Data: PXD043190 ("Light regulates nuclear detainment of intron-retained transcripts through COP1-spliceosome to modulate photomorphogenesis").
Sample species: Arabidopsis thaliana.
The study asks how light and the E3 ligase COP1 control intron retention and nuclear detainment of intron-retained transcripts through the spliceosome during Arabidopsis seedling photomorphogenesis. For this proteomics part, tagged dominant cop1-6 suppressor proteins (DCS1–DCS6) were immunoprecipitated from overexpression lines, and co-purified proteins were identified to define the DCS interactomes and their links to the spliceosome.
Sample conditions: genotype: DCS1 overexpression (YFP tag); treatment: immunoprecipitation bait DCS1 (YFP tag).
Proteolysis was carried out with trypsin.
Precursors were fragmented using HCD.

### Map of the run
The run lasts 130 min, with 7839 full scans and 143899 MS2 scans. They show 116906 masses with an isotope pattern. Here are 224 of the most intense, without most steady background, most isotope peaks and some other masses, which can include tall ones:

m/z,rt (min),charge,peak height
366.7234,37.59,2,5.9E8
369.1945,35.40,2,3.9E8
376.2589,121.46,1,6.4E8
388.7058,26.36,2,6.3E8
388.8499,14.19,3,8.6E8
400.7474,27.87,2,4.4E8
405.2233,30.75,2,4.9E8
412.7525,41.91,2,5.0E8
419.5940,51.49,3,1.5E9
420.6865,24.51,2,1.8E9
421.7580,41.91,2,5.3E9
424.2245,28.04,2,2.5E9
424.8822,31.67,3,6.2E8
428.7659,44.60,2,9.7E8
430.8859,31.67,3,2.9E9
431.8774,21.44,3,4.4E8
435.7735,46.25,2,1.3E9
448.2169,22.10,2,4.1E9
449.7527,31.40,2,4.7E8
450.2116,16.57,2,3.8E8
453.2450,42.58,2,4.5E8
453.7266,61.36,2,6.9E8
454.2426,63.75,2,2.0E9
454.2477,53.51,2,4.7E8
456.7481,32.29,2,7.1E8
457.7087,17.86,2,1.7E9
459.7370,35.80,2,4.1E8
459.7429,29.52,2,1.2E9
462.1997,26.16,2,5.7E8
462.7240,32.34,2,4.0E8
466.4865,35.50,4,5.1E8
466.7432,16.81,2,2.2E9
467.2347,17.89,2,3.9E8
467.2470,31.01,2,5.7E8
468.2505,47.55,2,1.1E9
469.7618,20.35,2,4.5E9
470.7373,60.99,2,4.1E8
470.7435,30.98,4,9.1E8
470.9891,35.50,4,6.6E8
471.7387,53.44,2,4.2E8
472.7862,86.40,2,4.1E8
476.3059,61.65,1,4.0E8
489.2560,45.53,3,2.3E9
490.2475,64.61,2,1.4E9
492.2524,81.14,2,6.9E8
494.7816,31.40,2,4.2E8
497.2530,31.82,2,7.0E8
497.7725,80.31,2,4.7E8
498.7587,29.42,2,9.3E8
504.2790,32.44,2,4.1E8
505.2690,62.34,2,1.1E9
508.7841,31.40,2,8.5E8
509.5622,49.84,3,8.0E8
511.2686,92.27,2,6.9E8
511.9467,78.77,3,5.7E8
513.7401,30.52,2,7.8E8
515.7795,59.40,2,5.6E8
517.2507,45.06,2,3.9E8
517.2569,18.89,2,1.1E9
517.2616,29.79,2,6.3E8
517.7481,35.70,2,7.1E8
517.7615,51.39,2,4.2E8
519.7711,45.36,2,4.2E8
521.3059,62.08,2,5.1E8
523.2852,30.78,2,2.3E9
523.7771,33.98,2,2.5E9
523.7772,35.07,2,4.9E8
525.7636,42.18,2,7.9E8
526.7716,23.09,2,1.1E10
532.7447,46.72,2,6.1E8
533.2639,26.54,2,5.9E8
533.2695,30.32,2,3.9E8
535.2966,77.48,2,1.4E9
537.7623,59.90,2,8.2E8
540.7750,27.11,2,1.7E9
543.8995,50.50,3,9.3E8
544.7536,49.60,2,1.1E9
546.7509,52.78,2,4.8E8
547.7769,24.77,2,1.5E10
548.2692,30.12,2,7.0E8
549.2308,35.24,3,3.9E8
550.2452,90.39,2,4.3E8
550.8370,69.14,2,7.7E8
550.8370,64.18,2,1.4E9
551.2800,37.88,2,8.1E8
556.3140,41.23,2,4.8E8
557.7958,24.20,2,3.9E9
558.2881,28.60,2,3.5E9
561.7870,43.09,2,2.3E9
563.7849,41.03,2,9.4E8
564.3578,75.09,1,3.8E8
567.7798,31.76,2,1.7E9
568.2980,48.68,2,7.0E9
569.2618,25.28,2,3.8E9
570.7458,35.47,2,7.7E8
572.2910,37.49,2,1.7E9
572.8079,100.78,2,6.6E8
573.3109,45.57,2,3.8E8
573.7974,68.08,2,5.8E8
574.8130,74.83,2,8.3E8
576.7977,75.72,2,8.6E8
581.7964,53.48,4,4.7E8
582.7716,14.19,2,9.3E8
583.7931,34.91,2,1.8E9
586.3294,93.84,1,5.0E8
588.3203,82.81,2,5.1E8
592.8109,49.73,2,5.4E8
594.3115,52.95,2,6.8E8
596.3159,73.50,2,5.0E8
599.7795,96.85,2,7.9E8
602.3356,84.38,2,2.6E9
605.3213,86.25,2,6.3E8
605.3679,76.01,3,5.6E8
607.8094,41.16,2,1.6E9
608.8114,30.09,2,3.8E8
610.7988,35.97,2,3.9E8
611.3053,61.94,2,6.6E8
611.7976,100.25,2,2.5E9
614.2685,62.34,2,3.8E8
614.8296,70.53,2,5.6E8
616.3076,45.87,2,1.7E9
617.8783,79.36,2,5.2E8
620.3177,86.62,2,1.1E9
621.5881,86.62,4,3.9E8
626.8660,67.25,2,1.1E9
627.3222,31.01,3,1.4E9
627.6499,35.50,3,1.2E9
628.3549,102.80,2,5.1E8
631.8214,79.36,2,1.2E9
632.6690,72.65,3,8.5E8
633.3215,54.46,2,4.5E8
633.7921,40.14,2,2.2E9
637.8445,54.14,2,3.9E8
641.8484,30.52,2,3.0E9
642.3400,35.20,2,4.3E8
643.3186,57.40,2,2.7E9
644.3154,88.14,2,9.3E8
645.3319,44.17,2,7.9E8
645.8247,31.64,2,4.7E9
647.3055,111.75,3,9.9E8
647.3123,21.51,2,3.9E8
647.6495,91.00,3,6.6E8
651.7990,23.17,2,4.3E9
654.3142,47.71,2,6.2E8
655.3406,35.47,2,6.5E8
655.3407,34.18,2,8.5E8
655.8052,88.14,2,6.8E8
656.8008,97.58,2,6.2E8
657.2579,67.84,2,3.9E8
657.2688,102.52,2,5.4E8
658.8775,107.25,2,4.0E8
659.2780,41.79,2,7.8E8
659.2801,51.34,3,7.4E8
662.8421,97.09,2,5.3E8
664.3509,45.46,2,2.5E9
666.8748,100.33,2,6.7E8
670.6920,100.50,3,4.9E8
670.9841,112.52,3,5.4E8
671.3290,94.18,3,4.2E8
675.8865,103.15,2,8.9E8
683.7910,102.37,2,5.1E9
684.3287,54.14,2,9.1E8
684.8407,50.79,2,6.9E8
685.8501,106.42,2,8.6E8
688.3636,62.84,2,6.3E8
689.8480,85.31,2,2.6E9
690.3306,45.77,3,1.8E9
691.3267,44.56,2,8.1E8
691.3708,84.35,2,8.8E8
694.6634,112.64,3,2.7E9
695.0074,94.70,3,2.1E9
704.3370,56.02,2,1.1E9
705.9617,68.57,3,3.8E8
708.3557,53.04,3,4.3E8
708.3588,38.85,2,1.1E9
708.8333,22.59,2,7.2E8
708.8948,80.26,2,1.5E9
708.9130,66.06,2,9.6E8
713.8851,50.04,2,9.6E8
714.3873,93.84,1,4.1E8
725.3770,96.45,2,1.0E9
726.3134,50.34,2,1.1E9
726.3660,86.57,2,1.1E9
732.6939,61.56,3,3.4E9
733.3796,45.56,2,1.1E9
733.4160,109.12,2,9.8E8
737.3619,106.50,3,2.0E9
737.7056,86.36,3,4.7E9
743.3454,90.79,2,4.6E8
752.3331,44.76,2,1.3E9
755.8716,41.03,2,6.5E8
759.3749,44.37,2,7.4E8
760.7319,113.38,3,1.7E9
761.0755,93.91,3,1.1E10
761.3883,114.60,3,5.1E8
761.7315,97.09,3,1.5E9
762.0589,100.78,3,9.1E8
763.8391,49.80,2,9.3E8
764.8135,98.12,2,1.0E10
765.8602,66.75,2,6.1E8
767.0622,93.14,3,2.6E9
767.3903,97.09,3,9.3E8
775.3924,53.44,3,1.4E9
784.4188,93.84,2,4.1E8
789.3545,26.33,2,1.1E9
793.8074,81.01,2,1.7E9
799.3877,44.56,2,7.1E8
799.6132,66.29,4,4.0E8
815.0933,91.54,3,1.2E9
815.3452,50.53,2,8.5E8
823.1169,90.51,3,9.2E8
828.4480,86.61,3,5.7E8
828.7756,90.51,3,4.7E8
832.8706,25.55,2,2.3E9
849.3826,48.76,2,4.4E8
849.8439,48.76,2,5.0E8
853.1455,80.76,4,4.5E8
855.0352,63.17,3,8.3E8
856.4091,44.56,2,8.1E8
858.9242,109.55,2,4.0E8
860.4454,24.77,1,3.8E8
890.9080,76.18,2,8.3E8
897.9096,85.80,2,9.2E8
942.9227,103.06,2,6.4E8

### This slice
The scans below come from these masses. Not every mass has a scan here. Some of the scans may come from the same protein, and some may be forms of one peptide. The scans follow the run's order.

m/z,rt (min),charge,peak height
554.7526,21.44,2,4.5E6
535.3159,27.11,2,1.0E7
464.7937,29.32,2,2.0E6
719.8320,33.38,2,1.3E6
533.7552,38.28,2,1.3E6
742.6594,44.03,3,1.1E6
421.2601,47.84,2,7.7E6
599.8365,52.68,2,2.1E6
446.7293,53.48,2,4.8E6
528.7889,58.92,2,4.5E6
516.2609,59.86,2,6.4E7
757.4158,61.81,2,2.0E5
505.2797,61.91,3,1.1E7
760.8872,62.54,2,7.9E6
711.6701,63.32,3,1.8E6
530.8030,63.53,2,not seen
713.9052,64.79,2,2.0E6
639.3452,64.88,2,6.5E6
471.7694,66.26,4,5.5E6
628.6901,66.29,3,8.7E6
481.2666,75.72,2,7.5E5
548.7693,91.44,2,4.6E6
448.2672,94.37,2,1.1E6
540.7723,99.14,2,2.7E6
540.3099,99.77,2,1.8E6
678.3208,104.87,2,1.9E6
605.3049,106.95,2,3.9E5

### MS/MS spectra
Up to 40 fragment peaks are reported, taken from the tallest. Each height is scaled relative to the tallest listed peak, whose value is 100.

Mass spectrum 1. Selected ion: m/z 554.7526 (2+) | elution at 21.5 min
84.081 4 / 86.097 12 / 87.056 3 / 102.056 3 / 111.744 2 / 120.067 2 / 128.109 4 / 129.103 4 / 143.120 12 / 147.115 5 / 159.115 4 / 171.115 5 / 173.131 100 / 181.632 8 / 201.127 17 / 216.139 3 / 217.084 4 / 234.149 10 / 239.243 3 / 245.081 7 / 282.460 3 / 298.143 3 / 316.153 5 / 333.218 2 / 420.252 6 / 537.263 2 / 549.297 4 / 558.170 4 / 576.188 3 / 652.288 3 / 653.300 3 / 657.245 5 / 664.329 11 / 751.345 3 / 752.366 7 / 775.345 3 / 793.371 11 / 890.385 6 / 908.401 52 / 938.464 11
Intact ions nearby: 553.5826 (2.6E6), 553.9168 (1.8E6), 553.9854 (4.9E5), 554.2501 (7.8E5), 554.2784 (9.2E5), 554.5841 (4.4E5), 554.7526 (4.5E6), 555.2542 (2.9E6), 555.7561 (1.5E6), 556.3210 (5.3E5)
Peak assignments:
  147.115 y1+ +K
  234.149 y2+ +S
  333.218 y3+ +V
  420.252 y4+ +S
  549.297 y5+ +E
  664.329 y6+ +D
  793.371 y7+ +E
  908.401 y8+ +D
  201.127 b2+ +SL
  316.153 b3+ +D
  129.103 y1-H2O+
  216.139 y2-H2O+
  890.385 y8-H2O+
  298.143 b3-H2O+
  173.131 a2+
  217.084 int. ES
  245.081 int. DE
  84.081 immonium K-NH3
  86.097 immonium L/I
  102.056 immonium E
Peptide: SLDEDESVSK, probability 0.99

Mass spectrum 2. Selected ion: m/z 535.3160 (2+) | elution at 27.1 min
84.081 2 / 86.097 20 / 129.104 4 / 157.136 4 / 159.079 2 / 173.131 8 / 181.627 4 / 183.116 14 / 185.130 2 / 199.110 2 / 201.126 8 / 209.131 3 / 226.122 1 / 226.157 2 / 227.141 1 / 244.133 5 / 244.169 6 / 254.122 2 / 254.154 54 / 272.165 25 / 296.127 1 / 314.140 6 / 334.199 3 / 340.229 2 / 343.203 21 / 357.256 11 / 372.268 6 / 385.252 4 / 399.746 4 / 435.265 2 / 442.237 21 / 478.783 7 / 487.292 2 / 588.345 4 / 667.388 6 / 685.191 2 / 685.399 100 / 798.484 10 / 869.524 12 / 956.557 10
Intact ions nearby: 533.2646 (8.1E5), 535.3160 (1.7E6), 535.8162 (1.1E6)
Peak assignments:
  244.169 y2+ +PK
  372.268 y3+ +K
  487.292 y4+ +D
  588.345 y5+ +T
  685.399 y6+ +P
  343.203 y6++
  798.484 y7+ +L
  399.746 y7++
  869.524 y8+ +A
  435.265 y8++
  956.557 y9+ +S
  478.783 y9++
  201.126 b2+ +LS
  272.165 b3+ +A
  385.252 b4+ +L
  129.104 y1-H2O+
  226.157 y2-H2O+
  227.141 y2-NH3+
  667.388 y6-H2O+
  334.199 y6-H2O++
  183.116 b2-H2O+
  254.154 b3-H2O+
  173.131 a2+
  357.256 a4+
  157.136 int. AL-CO
  159.079 int. SA
  185.130 int. AL
  199.110 int. PT
  244.133 int. DK
  296.127 int. PTD-H2O
  314.140 int. PTD
  442.237 int. PTDK
  84.081 immonium K-NH3
  86.097 immonium L/I
Peptide: LSALPTDKPK, probability 0.99

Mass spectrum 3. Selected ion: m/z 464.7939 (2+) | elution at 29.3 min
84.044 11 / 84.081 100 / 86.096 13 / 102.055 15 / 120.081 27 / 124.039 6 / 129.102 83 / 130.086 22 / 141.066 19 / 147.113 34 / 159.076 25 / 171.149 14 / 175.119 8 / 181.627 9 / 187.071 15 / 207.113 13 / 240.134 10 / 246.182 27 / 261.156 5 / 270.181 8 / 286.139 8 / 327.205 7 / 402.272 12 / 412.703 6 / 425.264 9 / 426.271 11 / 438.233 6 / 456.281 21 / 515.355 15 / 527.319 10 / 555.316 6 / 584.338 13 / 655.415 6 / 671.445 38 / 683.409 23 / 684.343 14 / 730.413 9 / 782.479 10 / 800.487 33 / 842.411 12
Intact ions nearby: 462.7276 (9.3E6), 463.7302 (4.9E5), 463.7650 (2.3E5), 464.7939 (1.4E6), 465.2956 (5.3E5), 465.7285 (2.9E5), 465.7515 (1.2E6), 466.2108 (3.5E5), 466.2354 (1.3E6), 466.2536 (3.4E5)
Peak assignments:
  147.113 y1+ +K
  246.182 y2+ +V
  402.272 y4+ +GV
  515.355 y5+ +L
  671.445 y7+ +GV
  800.487 y8+ +E
  527.319 b5+
  584.338 b6+ +G
  683.409 b7+ +V
  782.479 b8+ +V
  129.102 y1-H2O+
  130.086 y1-NH3+
  240.134 b2-H2O+
  655.415 a7+
  456.281 precursor-NH3++
  270.181 int. GVL
  286.139 int. EGV
  327.205 int. GVLG
  84.044 immonium E-H2O
  84.081 immonium K-NH3
  86.096 immonium L/I
  102.055 immonium E
Peptide: KEGVLGVVK, probability 0.99

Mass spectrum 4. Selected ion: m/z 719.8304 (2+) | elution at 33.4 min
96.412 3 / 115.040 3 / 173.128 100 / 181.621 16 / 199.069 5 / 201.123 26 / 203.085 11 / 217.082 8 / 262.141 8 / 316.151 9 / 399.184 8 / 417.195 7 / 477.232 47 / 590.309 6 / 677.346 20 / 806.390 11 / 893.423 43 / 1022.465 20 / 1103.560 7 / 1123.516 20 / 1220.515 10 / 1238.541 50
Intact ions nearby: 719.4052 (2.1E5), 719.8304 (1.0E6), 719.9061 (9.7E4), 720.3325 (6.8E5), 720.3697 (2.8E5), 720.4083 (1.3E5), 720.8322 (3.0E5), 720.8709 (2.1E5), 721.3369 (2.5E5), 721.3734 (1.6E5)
Peak assignments:
  262.141 y2+ +DK
  477.232 y4+ +SQ
  590.309 y5+ +I
  677.346 y6+ +S
  806.390 y7+ +E
  893.423 y8+ +S
  1022.465 y9+ +E
  1123.516 y10+ +T
  1238.541 y11+ +D
  201.123 b2+ +SI
  316.151 b3+ +D
  417.195 b4+ +T
  399.184 b4-H2O+
  173.128 a2+
  199.069 int. DT-H2O
  217.082 int. DT
Peptide: SIDTESESISQDK, probability 0.99

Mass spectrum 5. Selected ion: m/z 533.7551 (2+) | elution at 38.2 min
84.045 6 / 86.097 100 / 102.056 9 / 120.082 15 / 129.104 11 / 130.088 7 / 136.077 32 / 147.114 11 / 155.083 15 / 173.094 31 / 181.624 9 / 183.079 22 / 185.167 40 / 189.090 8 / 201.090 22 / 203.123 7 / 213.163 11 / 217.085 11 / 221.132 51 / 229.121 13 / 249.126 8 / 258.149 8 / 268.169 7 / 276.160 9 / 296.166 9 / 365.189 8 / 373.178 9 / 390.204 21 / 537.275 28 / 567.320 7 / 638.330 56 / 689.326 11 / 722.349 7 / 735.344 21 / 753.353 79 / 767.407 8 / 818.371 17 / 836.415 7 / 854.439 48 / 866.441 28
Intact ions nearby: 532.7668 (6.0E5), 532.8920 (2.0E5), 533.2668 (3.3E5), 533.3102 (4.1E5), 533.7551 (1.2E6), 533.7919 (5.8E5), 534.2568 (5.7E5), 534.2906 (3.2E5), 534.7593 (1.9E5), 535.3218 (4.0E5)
Peak assignments:
  147.114 y1+ +K
  276.160 y2+ +E
  390.204 y3+ +N
  537.275 y4+ +F
  638.330 y5+ +T
  753.353 y6+ +D
  866.441 y7+ +L
  201.090 b2+ +EA
  129.104 y1-H2O+
  130.088 y1-NH3+
  258.149 y2-H2O+
  373.178 y3-NH3+
  735.344 y6-H2O+
  183.079 b2-H2O+
  296.166 b3-H2O+
  102.056 a1+
  173.094 a2+
  189.090 int. DT-CO
  217.085 int. DT
  221.132 int. TF-CO
  229.121 int. LD
  249.126 int. TF
  84.045 immonium E-H2O
  86.097 immonium L/I
  120.082 immonium F
Peptide: EALDTFNEK, probability 0.98

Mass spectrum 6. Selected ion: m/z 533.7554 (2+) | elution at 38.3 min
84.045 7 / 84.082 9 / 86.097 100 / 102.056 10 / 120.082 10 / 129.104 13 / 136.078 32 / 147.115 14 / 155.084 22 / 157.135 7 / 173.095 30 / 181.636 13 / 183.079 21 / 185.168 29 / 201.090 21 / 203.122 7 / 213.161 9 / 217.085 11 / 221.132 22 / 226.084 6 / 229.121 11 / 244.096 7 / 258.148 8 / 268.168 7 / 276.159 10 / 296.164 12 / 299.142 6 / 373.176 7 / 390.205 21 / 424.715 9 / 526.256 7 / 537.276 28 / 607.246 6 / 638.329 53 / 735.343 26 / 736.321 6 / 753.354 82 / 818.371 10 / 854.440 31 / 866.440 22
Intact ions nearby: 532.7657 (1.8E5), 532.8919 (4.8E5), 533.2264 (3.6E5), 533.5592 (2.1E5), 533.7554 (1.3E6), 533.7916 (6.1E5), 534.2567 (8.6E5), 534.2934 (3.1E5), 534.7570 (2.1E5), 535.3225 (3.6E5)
The same precursor as scan 5 and at about the same time. Recurring here: scan 5's b2+, y1+, y2+, y3+, y4+, y5+, y6+ and y7+.
Peak assignments:
  147.115 y1+ +K
  276.159 y2+ +E
  390.205 y3+ +N
  537.276 y4+ +F
  638.329 y5+ +T
  753.354 y6+ +D
  866.440 y7+ +L
  201.090 b2+ +EA
  129.104 y1-H2O+
  258.148 y2-H2O+
  373.176 y3-NH3+
  735.343 y6-H2O+
  736.321 y6-NH3+
  424.715 y7-H2O++
  183.079 b2-H2O+
  296.164 b3-H2O+
  102.056 a1+
  173.095 a2+
  217.085 int. DT
  226.084 int. NE-H2O
  229.121 int. LD
  244.096 int. NE
  84.045 immonium E-H2O
  84.082 immonium K-NH3
  86.097 immonium L/I
  120.082 immonium F
Peptide: EALDTFNEK, probability 0.95

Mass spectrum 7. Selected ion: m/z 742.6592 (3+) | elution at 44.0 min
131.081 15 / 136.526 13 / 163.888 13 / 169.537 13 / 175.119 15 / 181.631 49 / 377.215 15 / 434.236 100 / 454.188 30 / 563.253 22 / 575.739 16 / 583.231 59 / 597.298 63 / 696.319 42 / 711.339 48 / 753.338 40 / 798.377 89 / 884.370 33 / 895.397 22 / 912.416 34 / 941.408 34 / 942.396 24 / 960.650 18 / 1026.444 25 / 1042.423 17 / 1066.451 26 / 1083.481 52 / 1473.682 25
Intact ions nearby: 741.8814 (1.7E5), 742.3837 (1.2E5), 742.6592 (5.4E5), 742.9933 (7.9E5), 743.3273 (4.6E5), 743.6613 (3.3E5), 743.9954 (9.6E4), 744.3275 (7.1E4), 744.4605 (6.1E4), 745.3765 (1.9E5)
Peak assignments:
  175.119 y1+ +R
  377.215 y3+ +TT
  434.236 y4+ +G
  597.298 y5+ +Y
  711.339 y6+ +N
  798.377 y7+ +S
  912.416 y8+ +N
  1026.444 y9+ +N
  1083.481 y10+ +G
  454.188 b4+
  583.231 b5+ +E
  696.319 b6+ +L
  753.338 b7+ +G
  884.370 b8+ +M
  941.408 b9+ +G
  895.397 y8-NH3+
  1066.451 y10-NH3+
  563.253 b11-H2O++
Peptide: ANMHELGMGTTGNNSNYGTTR, probability 0.99

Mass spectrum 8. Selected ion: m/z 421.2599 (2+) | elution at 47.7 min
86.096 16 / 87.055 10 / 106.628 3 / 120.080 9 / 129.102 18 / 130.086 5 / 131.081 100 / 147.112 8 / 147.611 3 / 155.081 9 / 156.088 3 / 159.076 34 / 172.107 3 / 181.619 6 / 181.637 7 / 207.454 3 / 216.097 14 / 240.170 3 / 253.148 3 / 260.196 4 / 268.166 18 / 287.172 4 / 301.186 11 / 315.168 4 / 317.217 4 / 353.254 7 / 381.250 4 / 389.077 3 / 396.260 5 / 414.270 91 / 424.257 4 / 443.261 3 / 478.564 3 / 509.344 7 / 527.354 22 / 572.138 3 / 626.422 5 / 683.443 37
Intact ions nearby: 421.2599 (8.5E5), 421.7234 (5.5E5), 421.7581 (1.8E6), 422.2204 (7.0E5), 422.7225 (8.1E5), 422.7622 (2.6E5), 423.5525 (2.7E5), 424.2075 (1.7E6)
Peak assignments:
  147.112 y1+ +K
  260.196 y2+ +I
  317.217 y3+ +G
  414.270 y4+ +P
  527.354 y5+ +L
  626.422 y6+ +V
  683.443 y7+ +G
  159.076 b2+ +SA
  216.097 b3+ +G
  315.168 b4+ +V
  129.102 y1-H2O+
  130.086 y1-NH3+
  396.260 y4-H2O+
  131.081 a2+
  287.172 a4+
  155.081 int. PG
  268.166 int. LPG
  381.250 int. LPGI
  86.096 immonium L/I
Peptide: SAGVLPGIK, probability 0.99

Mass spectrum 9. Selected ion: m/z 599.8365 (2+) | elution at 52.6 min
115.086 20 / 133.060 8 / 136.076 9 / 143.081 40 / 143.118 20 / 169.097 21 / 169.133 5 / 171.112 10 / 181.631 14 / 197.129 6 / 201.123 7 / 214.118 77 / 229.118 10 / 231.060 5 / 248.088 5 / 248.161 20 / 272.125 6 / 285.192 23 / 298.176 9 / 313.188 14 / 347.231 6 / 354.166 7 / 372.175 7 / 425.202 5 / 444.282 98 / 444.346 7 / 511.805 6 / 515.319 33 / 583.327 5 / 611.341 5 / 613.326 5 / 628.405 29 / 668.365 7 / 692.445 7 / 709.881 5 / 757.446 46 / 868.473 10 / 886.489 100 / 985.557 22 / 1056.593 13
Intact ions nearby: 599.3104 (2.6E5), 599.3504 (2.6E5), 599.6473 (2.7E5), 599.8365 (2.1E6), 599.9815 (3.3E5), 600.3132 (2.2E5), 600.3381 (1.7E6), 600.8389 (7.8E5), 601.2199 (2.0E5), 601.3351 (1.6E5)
Peak assignments:
  248.161 y2+ +TK
  347.231 y3+ +V
  444.282 y4+ +P
  515.319 y5+ +A
  628.405 y6+ +L
  757.446 y7+ +E
  886.489 y8+ +E
  985.557 y9+ +V
  1056.593 y10+ +A
  143.081 b2+ +AA
  214.118 b3+ +A
  313.188 b4+ +V
  868.473 y8-H2O+
  115.086 a2+
  285.192 a4+
  143.118 int. AV-CO
  169.097 int. AP
  169.133 int. PV-CO
  171.112 int. AV
  197.129 int. PV
  201.123 int. VT
  229.118 int. VE
  298.176 int. PVT
  354.166 int. EEL-H2O
  372.175 int. EEL
Peptide: AAAVEELAPVTK, probability 0.99

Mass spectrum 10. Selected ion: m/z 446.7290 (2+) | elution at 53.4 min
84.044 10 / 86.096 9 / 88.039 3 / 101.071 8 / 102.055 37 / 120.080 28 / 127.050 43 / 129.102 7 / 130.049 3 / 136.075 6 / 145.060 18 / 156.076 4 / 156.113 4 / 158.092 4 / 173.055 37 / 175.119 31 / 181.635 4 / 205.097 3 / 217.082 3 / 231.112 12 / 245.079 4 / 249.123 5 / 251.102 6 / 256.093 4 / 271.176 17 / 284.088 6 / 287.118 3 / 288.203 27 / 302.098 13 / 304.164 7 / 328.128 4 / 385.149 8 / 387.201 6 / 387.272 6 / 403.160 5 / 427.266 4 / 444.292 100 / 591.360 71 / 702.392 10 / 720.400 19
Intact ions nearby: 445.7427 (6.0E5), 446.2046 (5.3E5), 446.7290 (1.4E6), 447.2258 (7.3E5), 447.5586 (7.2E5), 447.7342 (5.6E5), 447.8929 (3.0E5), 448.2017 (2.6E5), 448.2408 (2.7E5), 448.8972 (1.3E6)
Peak assignments:
  175.119 y1+ +R
  288.203 y2+ +L
  387.272 y3+ +V
  444.292 y4+ +G
  591.360 y5+ +F
  720.400 y6+ +E
  173.055 b2+ +GD
  302.098 b3+ +E
  158.092 y1-NH3+
  271.176 y2-NH3+
  427.266 y4-NH3+
  702.392 y6-H2O+
  284.088 b3-H2O+
  145.060 a2+
  205.097 int. FG
  304.164 int. FGV
  84.044 immonium E-H2O
  86.096 immonium L/I
  88.039 immonium D
  102.055 immonium E
  120.080 immonium F
Peptide: GDEFGVLR, probability 0.99

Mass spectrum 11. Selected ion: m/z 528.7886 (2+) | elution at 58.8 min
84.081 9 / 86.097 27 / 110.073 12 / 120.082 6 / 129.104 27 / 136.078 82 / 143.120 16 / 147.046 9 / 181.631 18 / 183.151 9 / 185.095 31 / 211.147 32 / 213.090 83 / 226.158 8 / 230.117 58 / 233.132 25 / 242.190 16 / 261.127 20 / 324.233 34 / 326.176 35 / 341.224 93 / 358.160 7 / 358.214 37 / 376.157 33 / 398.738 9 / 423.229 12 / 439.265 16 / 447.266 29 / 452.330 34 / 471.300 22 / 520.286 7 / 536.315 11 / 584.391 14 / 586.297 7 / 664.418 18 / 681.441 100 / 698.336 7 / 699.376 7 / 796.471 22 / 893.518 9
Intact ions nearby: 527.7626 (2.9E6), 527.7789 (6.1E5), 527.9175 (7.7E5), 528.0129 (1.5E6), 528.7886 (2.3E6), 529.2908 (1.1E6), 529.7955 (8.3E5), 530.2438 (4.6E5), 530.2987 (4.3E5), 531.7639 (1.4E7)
Peak assignments:
  230.117 y2+ +PN
  358.214 y3+ +K
  471.300 y4+ +I
  584.391 y5+ +L
  681.441 y6+ +P
  341.224 y6++
  796.471 y7+ +D
  398.738 y7++
  893.518 y8+ +P
  447.266 y8++
  261.127 b2+ +YP
  376.157 b3+ +D
  586.297 b5+ +PL
  699.376 b6+ +I
  213.090 y2-NH3+
  664.418 y6-NH3+
  233.132 a2+
  520.286 precursor-NH3++
  183.151 int. PL-CO
  211.147 int. PL
  226.158 int. KP
  242.190 int. IK
  324.233 int. PLI
  326.176 int. DPL
  423.229 int. PDPL
  439.265 int. DPLI
  452.330 int. PLIK
  536.315 int. PDPLI
  84.081 immonium K-NH3
  86.097 immonium L/I
  136.078 immonium Y
Peptide: YPDPLIKPN, probability 0.99

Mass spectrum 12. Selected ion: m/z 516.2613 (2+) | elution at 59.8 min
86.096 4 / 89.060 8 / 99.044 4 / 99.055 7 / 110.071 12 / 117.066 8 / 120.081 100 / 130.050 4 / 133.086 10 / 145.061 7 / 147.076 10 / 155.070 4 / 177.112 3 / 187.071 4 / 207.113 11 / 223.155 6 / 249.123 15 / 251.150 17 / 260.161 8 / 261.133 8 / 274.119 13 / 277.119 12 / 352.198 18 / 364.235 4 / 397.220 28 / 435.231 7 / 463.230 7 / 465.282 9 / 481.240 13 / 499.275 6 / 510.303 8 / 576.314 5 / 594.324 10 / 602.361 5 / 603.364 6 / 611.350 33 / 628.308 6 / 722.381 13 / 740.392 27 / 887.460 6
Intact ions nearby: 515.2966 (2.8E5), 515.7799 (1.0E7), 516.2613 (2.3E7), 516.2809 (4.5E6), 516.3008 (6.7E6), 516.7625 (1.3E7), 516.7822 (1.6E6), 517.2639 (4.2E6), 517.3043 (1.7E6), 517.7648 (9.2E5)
Peak assignments:
  147.076 y1+ +Q
  260.161 y2+ +I
  397.220 y3+ +H
  510.303 y4+ +I
  611.350 y5+ +T
  740.392 y6+ +E
  887.460 y7+ +F
  145.061 b2+ +GS
  130.050 y1-NH3+
  594.324 y5-NH3+
  722.381 y6-H2O+
  435.231 y7-H2O++
  274.119 b3-H2O+
  117.066 a2+
  223.155 int. IH-CO
  249.123 int. FE-CO
  251.150 int. IH
  277.119 int. FE
  352.198 int. TIH
  364.235 int. IHI
  465.282 int. TIHI
  481.240 int. ETIH
  86.096 immonium L/I
  110.071 immonium H
  120.081 immonium F
Peptide: GSFETIHIQ, probability 0.99

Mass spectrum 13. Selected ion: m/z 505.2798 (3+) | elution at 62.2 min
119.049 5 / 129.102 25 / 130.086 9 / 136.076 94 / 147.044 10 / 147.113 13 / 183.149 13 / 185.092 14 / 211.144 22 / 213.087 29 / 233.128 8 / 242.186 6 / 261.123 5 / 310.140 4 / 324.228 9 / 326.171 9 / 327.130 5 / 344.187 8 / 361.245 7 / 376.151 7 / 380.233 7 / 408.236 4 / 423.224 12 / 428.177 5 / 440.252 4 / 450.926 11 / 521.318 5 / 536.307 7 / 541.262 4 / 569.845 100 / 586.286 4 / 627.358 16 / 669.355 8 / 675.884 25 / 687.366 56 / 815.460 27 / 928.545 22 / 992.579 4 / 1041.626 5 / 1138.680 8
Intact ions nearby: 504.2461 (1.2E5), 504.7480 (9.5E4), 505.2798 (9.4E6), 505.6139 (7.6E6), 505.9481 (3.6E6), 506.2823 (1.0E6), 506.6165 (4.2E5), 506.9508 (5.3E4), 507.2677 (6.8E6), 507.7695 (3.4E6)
Against scan 11, the neutral mass is about 457.25 Da heavier. Recurring here: scan 11's b2+, b3+ and b5+. Moved by the same mass: that scan's y2+ to 687.366 (y6+ here), y3+ to 815.460 (y7+ here), y4+ to 928.545 (y8+ here), y5+ to 1041.626 (y9+ here), y6+ to 1138.680 (y10+ here).
Peak assignments:
  147.113 y1+ +K
  361.245 y3+ +TI
  687.366 y6+ +PND
  344.187 y6++
  815.460 y7+ +K
  408.236 y7++
  928.545 y8+ +I
  1041.626 y9+ +L
  521.318 y9++
  1138.680 y10+ +P
  569.845 y10++
  380.233 y10+++
  627.358 y11++ +D
  675.884 y12++ +P
  450.926 y12+++
  261.123 b2+ +YP
  376.151 b3+ +D
  586.286 b5+ +PL
  129.102 y1-H2O+
  130.086 y1-NH3+
  242.186 y2-H2O+
  669.355 y6-H2O+
  233.128 a2+
  183.149 int. PL-CO
  185.092 int. PD-CO
  211.144 int. PL
  213.087 int. PD
  310.140 int. PDP
  324.228 int. PLI
  326.171 int. DPL
  327.130 int. PND
  423.224 int. PDPL
  428.177 int. PNDT
  536.307 int. PDPLI
  541.262 int. PNDTI
  136.076 immonium Y
Peptide: YPDPLIKPNDTIK, probability 0.99

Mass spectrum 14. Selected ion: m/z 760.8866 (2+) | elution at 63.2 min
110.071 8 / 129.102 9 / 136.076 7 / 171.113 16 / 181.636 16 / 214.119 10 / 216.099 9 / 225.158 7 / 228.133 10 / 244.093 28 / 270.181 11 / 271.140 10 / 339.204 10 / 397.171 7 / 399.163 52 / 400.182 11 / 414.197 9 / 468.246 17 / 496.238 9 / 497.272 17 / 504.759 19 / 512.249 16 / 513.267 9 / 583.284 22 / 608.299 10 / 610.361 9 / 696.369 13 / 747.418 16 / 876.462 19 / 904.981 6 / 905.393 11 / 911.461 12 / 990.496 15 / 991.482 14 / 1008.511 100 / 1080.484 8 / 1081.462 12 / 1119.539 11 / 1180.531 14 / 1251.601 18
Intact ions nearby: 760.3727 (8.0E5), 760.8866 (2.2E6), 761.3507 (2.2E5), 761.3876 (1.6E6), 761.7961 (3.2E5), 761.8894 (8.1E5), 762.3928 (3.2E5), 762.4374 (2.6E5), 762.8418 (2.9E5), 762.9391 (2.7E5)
Peak assignments:
  399.163 y3+ +HEN
  512.249 y4+ +I
  583.284 y5+ +A
  696.369 y6+ +L
  911.461 y8+ +SQ
  1008.511 y9+ +P
  504.759 y9++
  1251.601 y11+ +NE
  171.113 b2+ +IG
  270.181 b3+ +V
  513.267 b5+ +NE
  244.093 y2-H2O+
  990.496 y9-H2O+
  991.482 y9-NH3+
  1119.539 y10-H2O+
  496.238 b5-NH3+
  214.119 int. VN
  216.099 int. SQ
  271.140 int. GVN
  400.182 int. GVNE
  497.272 int. PSQLA
  610.361 int. PSQLAI
  110.071 immonium H
Peptide: IGVNEPSQLAIHEN, probability 0.99

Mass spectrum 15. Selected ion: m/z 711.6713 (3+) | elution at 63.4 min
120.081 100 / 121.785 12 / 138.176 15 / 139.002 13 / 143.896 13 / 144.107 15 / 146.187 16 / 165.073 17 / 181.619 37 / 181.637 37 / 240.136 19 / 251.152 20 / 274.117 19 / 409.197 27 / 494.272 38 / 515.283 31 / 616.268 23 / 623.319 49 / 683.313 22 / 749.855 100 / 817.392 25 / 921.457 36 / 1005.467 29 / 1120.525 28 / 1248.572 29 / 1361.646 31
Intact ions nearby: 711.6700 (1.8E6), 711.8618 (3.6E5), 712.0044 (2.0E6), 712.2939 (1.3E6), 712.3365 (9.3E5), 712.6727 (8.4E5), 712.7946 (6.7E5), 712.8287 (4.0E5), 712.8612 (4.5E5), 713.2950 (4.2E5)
Peak assignments:
  494.272 y4+
  623.319 y5+ +E
  817.392 y7+ +GH
  409.197 y7++
  1005.467 y9+ +ST
  1248.572 y11+ +QD
  1361.646 y12+ +I
  749.855 y13++ +H
  921.457 y16++ +ETI
  616.268 y11-NH3++
  274.117 b3-H2O+
  251.152 int. IH
  120.081 immonium F
Peptide: GSFETIHIQDSTGHEFATR, probability 0.90

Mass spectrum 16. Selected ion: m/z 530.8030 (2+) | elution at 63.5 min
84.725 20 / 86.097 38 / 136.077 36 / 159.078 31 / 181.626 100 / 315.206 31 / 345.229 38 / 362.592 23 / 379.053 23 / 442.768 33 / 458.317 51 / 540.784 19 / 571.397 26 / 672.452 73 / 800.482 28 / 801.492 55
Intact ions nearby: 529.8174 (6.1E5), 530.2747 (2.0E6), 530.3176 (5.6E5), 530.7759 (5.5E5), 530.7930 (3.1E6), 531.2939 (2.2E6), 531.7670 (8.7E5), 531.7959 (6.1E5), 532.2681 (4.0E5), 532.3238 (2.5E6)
Peak assignments:
  345.229 y3+ +GIR
  458.317 y4+ +L
  571.397 y5+ +L
  672.452 y6+ +T
  801.492 y7+ +E
  159.078 b2+ +TG
  442.768 y8-H2O++
  86.097 immonium L/I
Peptide: TGTETLLGIR, probability 0.99

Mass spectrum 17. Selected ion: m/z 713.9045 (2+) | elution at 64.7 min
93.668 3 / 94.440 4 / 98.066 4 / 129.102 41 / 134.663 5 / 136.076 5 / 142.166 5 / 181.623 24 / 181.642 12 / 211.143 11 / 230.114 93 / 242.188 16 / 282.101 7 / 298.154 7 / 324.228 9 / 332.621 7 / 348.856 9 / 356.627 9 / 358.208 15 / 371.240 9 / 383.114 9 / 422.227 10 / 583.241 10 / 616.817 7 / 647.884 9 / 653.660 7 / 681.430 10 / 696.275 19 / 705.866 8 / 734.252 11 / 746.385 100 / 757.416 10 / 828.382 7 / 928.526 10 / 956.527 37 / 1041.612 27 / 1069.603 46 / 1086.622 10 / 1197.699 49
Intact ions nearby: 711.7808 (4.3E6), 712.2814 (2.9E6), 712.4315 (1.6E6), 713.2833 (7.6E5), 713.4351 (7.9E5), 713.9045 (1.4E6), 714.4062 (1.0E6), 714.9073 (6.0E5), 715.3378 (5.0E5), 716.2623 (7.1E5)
Compared with scan 11, the neutral mass is about 370.23 Da heavier. Recurring here: that scan's y2+, y3+ and y6+. Moved by the same mass: that scan's b3+ to 746.385 (b6+ here), b5+ to 956.527 (b8+ here), b6+ to 1069.603 (b9+ here).
Peak assignments:
  230.114 y2+ +PN
  358.208 y3+ +K
  681.430 y6+ +PLI
  371.240 b3+ +TIR
  746.385 b6+ +YPD
  422.227 b7++ +P
  956.527 b8+ +L
  1069.603 b9+ +I
  1197.699 b10+ +K
  647.884 b11++ +P
  928.526 a8+
  1041.612 a9+
  211.143 int. PL
  242.188 int. IK
  324.228 int. PLI
  136.076 immonium Y
Peptide: TIRYPDPLIKPN, probability 0.99

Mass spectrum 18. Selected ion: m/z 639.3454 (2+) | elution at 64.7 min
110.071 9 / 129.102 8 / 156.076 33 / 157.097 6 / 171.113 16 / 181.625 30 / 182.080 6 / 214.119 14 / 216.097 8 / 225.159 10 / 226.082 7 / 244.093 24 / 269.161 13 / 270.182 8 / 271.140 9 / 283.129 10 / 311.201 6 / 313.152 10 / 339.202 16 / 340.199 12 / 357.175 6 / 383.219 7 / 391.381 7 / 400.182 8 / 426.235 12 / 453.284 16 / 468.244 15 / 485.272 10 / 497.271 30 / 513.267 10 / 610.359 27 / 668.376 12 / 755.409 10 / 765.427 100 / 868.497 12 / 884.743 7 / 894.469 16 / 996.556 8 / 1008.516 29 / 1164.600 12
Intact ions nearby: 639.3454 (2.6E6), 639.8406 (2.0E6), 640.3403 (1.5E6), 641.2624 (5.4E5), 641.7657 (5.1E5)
Against scan 14, this peptide measures about 243.08 Da lighter. Shared peaks include scan 14's b2+, b3+ and b5+. Shifted by that mass: that scan's y3+ to 156.076 (y1+ here), y4+ to 269.161 (y2+ here), y5+ to 340.199 (y3+ here), y6+ to 453.284 (y4+ here), y8+ to 668.376 (y6+ here).
Peak assignments:
  156.076 y1+ +H
  269.161 y2+ +I
  340.199 y3+ +A
  453.284 y4+ +L
  668.376 y6+ +SQ
  765.427 y7+ +P
  383.219 y7++
  894.469 y8+ +E
  1008.516 y9+ +N
  1164.600 y11+ +GV
  171.113 b2+ +IG
  270.182 b3+ +V
  513.267 b5+ +NE
  485.272 a5+
  129.102 int. GV-CO
  157.097 int. GV
  214.119 int. VN
  216.097 int. SQ
  226.082 int. NE-H2O
  244.093 int. NE
  271.140 int. GVN
  313.152 int. PSQ
  400.182 int. GVNE
  426.235 int. PSQL
  497.271 int. PSQLA
  610.359 int. PSQLAI
  110.071 immonium H
Peptide: IGVNEPSQLAIH, probability 0.99

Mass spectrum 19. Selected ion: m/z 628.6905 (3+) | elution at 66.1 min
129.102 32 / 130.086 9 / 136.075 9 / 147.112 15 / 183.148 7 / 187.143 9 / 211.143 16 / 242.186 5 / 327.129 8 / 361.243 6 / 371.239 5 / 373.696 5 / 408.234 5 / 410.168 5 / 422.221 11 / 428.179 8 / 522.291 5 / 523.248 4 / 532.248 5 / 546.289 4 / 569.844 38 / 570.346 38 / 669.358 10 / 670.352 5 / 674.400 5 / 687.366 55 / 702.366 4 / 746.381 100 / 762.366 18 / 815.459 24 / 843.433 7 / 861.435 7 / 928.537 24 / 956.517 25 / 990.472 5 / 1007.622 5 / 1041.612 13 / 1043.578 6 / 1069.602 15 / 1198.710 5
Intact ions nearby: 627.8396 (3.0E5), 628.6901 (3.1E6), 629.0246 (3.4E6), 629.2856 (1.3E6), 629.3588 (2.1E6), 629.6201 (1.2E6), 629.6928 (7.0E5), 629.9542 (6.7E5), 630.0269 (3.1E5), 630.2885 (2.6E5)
Against scan 13, the neutral mass is about 370.23 Da heavier. Recurring here: scan 13's y1+, y3+, y6+, y7+, y7++, y8+ and y10++. Moved by the same mass: scan 13's b3+ to 746.381 (b6+ here), b5+ to 956.517 (b8+ here).
Peak assignments:
  147.112 y1+ +K
  361.243 y3+ +TI
  687.366 y6+ +PND
  815.459 y7+ +K
  408.234 y7++
  928.537 y8+ +I
  569.844 y10++ +PL
  371.239 b3+ +TIR
  746.381 b6+ +YPD
  373.696 b6++
  843.433 b7+ +P
  422.221 b7++
  956.517 b8+ +L
  1069.602 b9+ +I
  129.102 y1-H2O+
  130.086 y1-NH3+
  242.186 y2-H2O+
  669.358 y6-H2O+
  187.143 a2+
  1041.612 a9+
  183.148 int. PL-CO
  211.143 int. PL
  327.129 int. PND
  428.179 int. PNDT
  532.248 int. RYPD
  136.075 immonium Y
  570.346 y10++ iso1
Peptide: TIRYPDPLIKPNDTIK, probability 0.99

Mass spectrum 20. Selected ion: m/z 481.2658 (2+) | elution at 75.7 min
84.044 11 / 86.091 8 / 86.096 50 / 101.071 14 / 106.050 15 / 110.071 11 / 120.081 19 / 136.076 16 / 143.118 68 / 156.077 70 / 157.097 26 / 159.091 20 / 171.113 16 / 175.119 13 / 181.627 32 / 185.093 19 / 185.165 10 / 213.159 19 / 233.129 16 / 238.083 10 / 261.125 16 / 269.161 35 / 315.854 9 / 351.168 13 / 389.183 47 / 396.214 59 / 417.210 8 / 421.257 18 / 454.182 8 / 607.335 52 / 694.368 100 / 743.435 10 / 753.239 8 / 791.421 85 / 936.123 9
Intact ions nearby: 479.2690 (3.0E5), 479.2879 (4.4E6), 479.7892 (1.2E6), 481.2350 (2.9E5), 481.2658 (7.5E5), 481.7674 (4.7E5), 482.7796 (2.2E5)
Peak assignments:
  175.119 y1+ +R
  421.257 y3+ +FV
  607.335 y4+ +W
  694.368 y5+ +S
  791.421 y6+ +P
  396.214 y6++
  171.113 b2+ +AV
  143.118 a2+
  157.097 int. PS-CO
  185.093 int. PS
  120.081 immonium F
  159.091 immonium W
Peptide: AVPSWFVR, probability 0.90

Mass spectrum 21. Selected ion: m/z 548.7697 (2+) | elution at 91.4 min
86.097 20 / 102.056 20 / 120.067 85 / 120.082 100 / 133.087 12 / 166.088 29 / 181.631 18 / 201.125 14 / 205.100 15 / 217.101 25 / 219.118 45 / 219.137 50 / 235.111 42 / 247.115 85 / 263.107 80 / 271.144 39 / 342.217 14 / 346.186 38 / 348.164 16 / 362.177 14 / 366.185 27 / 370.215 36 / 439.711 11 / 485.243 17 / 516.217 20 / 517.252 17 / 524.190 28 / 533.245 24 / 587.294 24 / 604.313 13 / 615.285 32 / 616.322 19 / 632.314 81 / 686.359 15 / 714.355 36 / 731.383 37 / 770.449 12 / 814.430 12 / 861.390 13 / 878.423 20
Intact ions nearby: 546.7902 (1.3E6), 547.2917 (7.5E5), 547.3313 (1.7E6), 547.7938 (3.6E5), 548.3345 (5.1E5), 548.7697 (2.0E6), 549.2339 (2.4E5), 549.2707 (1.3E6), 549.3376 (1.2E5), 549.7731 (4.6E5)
Peak assignments:
  120.067 y1+ +T
  219.137 y2+ +V
  263.107 b2+ +FD
  362.177 b3+ +V
  533.245 b5+ +GN
  632.314 b6+ +V
  731.383 b7+ +V
  878.423 b8+ +M(+15.99)
  102.056 y1-H2O+
  201.125 y2-H2O+
  348.164 y3-H2O+
  770.449 y8-CH4SO+
  516.217 b5-NH3+
  615.285 b6-NH3+
  714.355 b7-NH3+
  861.390 b8-NH3+
  235.111 a2+
  219.118 int. VM(+15.99)-CO
  247.115 int. VM(+15.99)
  271.144 int. VGN
  346.186 int. VVM(+15.99)
  370.215 int. VGNV
  120.082 immonium F
Peptide: FDVGNVVM(+15.99)VT, probability 0.99

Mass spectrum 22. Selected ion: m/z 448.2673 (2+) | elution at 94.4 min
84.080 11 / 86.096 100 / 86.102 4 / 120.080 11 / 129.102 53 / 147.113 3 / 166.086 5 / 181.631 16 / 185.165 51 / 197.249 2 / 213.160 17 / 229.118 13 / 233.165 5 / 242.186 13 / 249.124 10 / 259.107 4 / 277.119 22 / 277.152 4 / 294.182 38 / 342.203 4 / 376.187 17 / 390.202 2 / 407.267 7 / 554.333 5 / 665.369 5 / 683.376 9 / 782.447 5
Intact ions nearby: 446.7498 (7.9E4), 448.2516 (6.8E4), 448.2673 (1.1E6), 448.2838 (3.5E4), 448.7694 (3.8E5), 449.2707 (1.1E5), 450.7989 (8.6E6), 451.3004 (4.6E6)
Peak assignments:
  166.086 y1+ +F
  294.182 y2+ +K
  407.267 y3+ +I
  554.333 y4+ +F
  683.376 y5+ +E
  782.447 y6+ +V
  213.160 b2+ +IV
  342.203 b3+ +E
  277.152 y2-NH3+
  665.369 y5-H2O+
  185.165 a2+
  229.118 int. VE
  242.186 int. IK
  249.124 int. EF-CO
  259.107 int. EF-H2O
  277.119 int. EF
  376.187 int. VEF
  390.202 int. EFI
  84.080 immonium K-NH3
  86.096 immonium L/I
  120.080 immonium F
Peptide: IVEFIKF, probability 0.99

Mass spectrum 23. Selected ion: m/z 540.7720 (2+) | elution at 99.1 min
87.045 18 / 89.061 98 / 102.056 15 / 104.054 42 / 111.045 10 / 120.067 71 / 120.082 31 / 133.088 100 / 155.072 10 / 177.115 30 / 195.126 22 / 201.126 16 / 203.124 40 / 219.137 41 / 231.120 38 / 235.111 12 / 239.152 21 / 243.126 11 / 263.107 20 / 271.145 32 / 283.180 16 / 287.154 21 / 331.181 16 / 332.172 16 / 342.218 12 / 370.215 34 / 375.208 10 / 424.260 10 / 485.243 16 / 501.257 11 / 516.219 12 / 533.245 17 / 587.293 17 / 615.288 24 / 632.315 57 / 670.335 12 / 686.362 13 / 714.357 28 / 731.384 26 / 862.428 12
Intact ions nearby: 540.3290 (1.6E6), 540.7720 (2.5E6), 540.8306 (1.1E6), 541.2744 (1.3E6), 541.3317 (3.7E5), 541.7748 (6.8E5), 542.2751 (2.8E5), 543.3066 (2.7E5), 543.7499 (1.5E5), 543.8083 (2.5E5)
Against scan 21, the neutral mass is about 16.00 Da lighter. The peaks in common include that scan's b2+, b5+, b6+, b7+, y1+ and y2+. Shifted by that mass: scan 21's b8+ to 862.428.
Peak assignments:
  120.067 y1+ +T
  219.137 y2+ +V
  263.107 b2+ +FD
  533.245 b5+ +VGN
  632.315 b6+ +V
  731.384 b7+ +V
  862.428 b8+ +M
  102.056 y1-H2O+
  201.126 y2-H2O+
  332.172 y3-H2O+
  516.219 b5-NH3+
  615.288 b6-NH3+
  714.357 b7-NH3+
  235.111 a2+
  203.124 int. VM-CO
  231.120 int. VM
  271.145 int. VGN
  370.215 int. VGNV
  104.054 immonium M
  120.082 immonium F
Peptide: FDVGNVVMVT, probability 0.99

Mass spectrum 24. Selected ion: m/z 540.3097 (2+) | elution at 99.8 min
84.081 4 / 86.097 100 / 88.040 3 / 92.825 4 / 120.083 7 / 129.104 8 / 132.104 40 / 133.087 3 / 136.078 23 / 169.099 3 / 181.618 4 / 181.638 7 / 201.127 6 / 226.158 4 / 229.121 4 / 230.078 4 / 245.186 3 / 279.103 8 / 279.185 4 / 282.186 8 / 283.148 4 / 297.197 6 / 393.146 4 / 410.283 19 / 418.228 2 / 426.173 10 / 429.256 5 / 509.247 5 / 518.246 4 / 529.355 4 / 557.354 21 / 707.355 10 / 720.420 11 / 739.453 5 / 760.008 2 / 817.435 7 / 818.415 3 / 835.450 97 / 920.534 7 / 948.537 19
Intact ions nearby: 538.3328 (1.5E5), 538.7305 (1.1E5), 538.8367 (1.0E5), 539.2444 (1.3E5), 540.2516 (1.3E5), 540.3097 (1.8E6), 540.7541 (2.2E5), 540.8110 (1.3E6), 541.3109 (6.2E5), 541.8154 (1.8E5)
Peak assignments:
  132.104 y1+ +L
  226.158 b2+ +KP
  297.197 b3+ +A
  410.283 b4+ +I
  557.354 b5+ +F
  720.420 b6+ +Y
  835.450 b7+ +D
  418.228 b7++
  948.537 b8+ +I
  279.185 b3-H2O+
  817.435 b7-H2O+
  818.415 b7-NH3+
  529.355 a5+
  920.534 a8+
  169.099 int. PA
  201.127 int. DI-CO
  229.121 int. DI
  279.103 int. YD
  282.186 int. PAI
  426.173 int. FYD
  429.256 int. PAIF
  707.355 int. PAIFYD
  84.081 immonium K-NH3
  86.097 immonium L/I
  88.040 immonium D
  120.083 immonium F
  136.078 immonium Y
Peptide: KPAIFYDIL, probability 0.99

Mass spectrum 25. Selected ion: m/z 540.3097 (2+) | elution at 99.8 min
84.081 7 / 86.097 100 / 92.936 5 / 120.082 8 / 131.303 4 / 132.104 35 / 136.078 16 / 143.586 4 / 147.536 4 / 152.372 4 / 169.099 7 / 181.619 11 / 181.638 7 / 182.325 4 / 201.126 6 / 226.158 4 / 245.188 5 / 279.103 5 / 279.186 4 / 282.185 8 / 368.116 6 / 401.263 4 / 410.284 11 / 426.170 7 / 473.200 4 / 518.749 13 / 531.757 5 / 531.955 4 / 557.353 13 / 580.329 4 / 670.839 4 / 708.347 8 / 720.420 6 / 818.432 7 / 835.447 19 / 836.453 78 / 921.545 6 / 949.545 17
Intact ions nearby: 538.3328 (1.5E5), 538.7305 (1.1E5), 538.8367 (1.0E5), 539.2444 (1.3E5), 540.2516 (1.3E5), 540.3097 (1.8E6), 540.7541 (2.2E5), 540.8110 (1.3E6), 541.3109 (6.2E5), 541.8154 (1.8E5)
Same precursor as scan 24 and at about the same time. Recurring here: scan 24's b2+, b4+, b5+, b6+, b7+ and y1+.
Peak assignments:
  132.104 y1+ +L
  245.188 y2+ +I
  226.158 b2+ +KP
  410.284 b4+ +AI
  557.353 b5+ +F
  720.420 b6+ +Y
  835.447 b7+ +D
  279.186 b3-H2O+
  169.099 int. PA
  279.103 int. YD
  282.185 int. PAI
  426.170 int. FYD
  84.081 immonium K-NH3
  86.097 immonium L/I
  120.082 immonium F
  136.078 immonium Y
Peptide: KPAIFYDIL, probability 0.99

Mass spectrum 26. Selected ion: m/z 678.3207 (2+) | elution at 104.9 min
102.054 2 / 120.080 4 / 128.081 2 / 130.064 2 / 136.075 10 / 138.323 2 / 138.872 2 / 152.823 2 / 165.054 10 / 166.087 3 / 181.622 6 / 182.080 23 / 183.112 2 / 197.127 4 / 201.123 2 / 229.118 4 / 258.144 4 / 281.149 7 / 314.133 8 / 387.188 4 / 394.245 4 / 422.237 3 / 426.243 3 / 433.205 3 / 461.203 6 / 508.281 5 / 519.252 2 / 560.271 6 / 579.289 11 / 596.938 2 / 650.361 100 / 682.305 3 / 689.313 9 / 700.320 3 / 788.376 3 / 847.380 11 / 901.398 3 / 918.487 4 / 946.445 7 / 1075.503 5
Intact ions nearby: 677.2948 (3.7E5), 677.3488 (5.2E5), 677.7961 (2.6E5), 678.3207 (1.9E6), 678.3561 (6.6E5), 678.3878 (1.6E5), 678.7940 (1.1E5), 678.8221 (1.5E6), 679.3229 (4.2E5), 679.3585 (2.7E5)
Peak assignments:
  182.080 y1+ +Y
  281.149 y2+ +V
  258.144 b3+ +SGL
  387.188 b4+ +E
  700.320 b7+ +PTD
  847.380 b8+ +F
  946.445 b9+ +V
  1075.503 b10+ +E
  682.305 b7-H2O+
  314.133 int. PTD
  461.203 int. PTDF
  560.271 int. PTDFV
  689.313 int. PTDFVE
  102.054 immonium E
  120.080 immonium F
  136.075 immonium Y
Peptide: SGLEPTDFVEVY, probability 0.98

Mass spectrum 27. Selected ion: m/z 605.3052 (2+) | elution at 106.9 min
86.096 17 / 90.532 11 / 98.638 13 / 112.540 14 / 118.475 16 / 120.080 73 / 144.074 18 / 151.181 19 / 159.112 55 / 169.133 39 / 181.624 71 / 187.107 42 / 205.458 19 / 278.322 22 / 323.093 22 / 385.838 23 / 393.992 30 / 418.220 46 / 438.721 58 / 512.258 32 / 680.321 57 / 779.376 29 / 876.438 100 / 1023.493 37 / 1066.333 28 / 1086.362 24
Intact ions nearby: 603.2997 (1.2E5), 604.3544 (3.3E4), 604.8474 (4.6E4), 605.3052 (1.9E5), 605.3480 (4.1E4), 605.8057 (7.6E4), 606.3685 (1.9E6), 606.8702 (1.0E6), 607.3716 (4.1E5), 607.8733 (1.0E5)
Peak assignments:
  418.220 y3+ +WGR
  680.321 y5+ +FD
  779.376 y6+ +V
  876.438 y7+ +P
  438.721 y7++
  1023.493 y8+ +F
  512.258 y8++
  187.107 b2+ +SV
  159.112 a2+
  120.080 immonium F
Peptide: SVFPVFDWGR, probability 0.99

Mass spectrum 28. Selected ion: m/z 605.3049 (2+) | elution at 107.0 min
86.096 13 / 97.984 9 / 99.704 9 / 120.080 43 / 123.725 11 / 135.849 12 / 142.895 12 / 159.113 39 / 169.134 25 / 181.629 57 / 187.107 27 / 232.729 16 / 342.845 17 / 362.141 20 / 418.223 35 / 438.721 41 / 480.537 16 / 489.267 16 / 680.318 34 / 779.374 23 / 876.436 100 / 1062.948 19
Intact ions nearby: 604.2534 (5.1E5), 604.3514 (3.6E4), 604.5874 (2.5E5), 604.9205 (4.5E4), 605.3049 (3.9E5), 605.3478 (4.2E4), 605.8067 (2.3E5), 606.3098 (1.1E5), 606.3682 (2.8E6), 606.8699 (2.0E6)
The same precursor as scan 27 and at about the same time. Shared peaks include that scan's b2+, y3+, y5+, y6+, y7+ and y7++.
Peak assignments:
  418.223 y3+ +WGR
  680.318 y5+ +FD
  779.374 y6+ +V
  876.436 y7+ +P
  438.721 y7++
  187.107 b2+ +SV
  159.113 a2+
  120.080 immonium F
Peptide: SVFPVFDWGR, probability 0.99

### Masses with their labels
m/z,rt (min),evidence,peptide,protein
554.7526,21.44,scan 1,SLDEDESVSK,At4g10320
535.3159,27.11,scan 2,LSALPTDKPK,At4g10320
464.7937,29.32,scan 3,KEGVLGVVK,At4g10320
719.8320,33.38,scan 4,SIDTESESISQDK,Transcriptional activator (DUF662) (Q8L9S7)
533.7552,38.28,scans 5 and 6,EALDTFNEK,Transcriptional activator (DUF662) (Q8L9S7)
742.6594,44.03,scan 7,ANMHELGMGTTGNNSNYGTTR,FAAH
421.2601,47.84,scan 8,SAGVLPGIK,FBA6
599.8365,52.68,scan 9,AAAVEELAPVTK,FAAH
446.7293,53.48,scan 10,GDEFGVLR,At4g10320
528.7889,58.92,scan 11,YPDPLIKPN,RPS4D (or a close relative)
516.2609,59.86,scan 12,GSFETIHIQ,RPS4D (or a close relative)
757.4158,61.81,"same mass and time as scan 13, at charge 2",YPDPLIKPNDTIK,RPS4D (or a close relative)
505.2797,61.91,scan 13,YPDPLIKPNDTIK,RPS4D (or a close relative)
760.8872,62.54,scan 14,IGVNEPSQLAIHEN,FBA6
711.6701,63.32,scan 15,GSFETIHIQDSTGHEFATR,RPS4D (or a close relative)
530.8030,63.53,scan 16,TGTETLLGIR,RPP5 (or a close relative)
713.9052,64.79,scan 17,TIRYPDPLIKPN,RPS4D (or a close relative)
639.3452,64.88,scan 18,IGVNEPSQLAIH,FBA6
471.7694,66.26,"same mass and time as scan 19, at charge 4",TIRYPDPLIKPNDTIK,RPS4D (or a close relative)
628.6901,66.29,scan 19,TIRYPDPLIKPNDTIK,RPS4D (or a close relative)
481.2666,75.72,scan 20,AVPSWFVR,At4g10320
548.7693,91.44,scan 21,FDVGNVVM(+15.99)VT,RPS4D (or a close relative)
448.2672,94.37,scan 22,IVEFIKF,RPS4D (or a close relative)
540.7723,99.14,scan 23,FDVGNVVMVT,RPS4D (or a close relative)
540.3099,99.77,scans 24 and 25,KPAIFYDIL,FAAH
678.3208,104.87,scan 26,SGLEPTDFVEVY,At4g10320
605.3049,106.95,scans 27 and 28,SVFPVFDWGR,hypothetical protein (A0A7G2E5H3)

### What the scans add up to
- Scans 1, 2, 3, 10, 20 and 26: 6 peptides of Isoleucine--tRNA ligase, cytoplasmic (At4g10320, F4JLM5). These scans cover residues 265-274, 441-448, 543-550, 674-682, 1027-1038 and 1041-1050 of its 1190 residues.
- Scans 4, 5 and 6: 2 peptides of Transcriptional activator (DUF662) (At3g52920, Q8L9S7). These scans cover residues 119-127 and 162-174 of its 180 residues.
- Scans 7, 9, 24 and 25: 3 peptides of Fatty acid amide hydrolase (FAAH, Q7XJJ7). These scans cover residues 249-269 and 584-604 of its 607 residues.
- Scans 8, 14 and 18: 3 peptides of Fructose-bisphosphate aldolase 6, cytosolic (FBA6, Q9SJQ9). These scans cover residues 95-103 and 149-162 of its 358 residues.
- Scans 11, 12, 13, 15, 17, 19, 21, 22 and 23: 8 peptides of Small ribosomal subunit protein eS4x (RPS4D, Q8VYK6). These scans cover residues 146-161, 169-184 and 203-221 of its 262 residues. Each could also come from a close relative.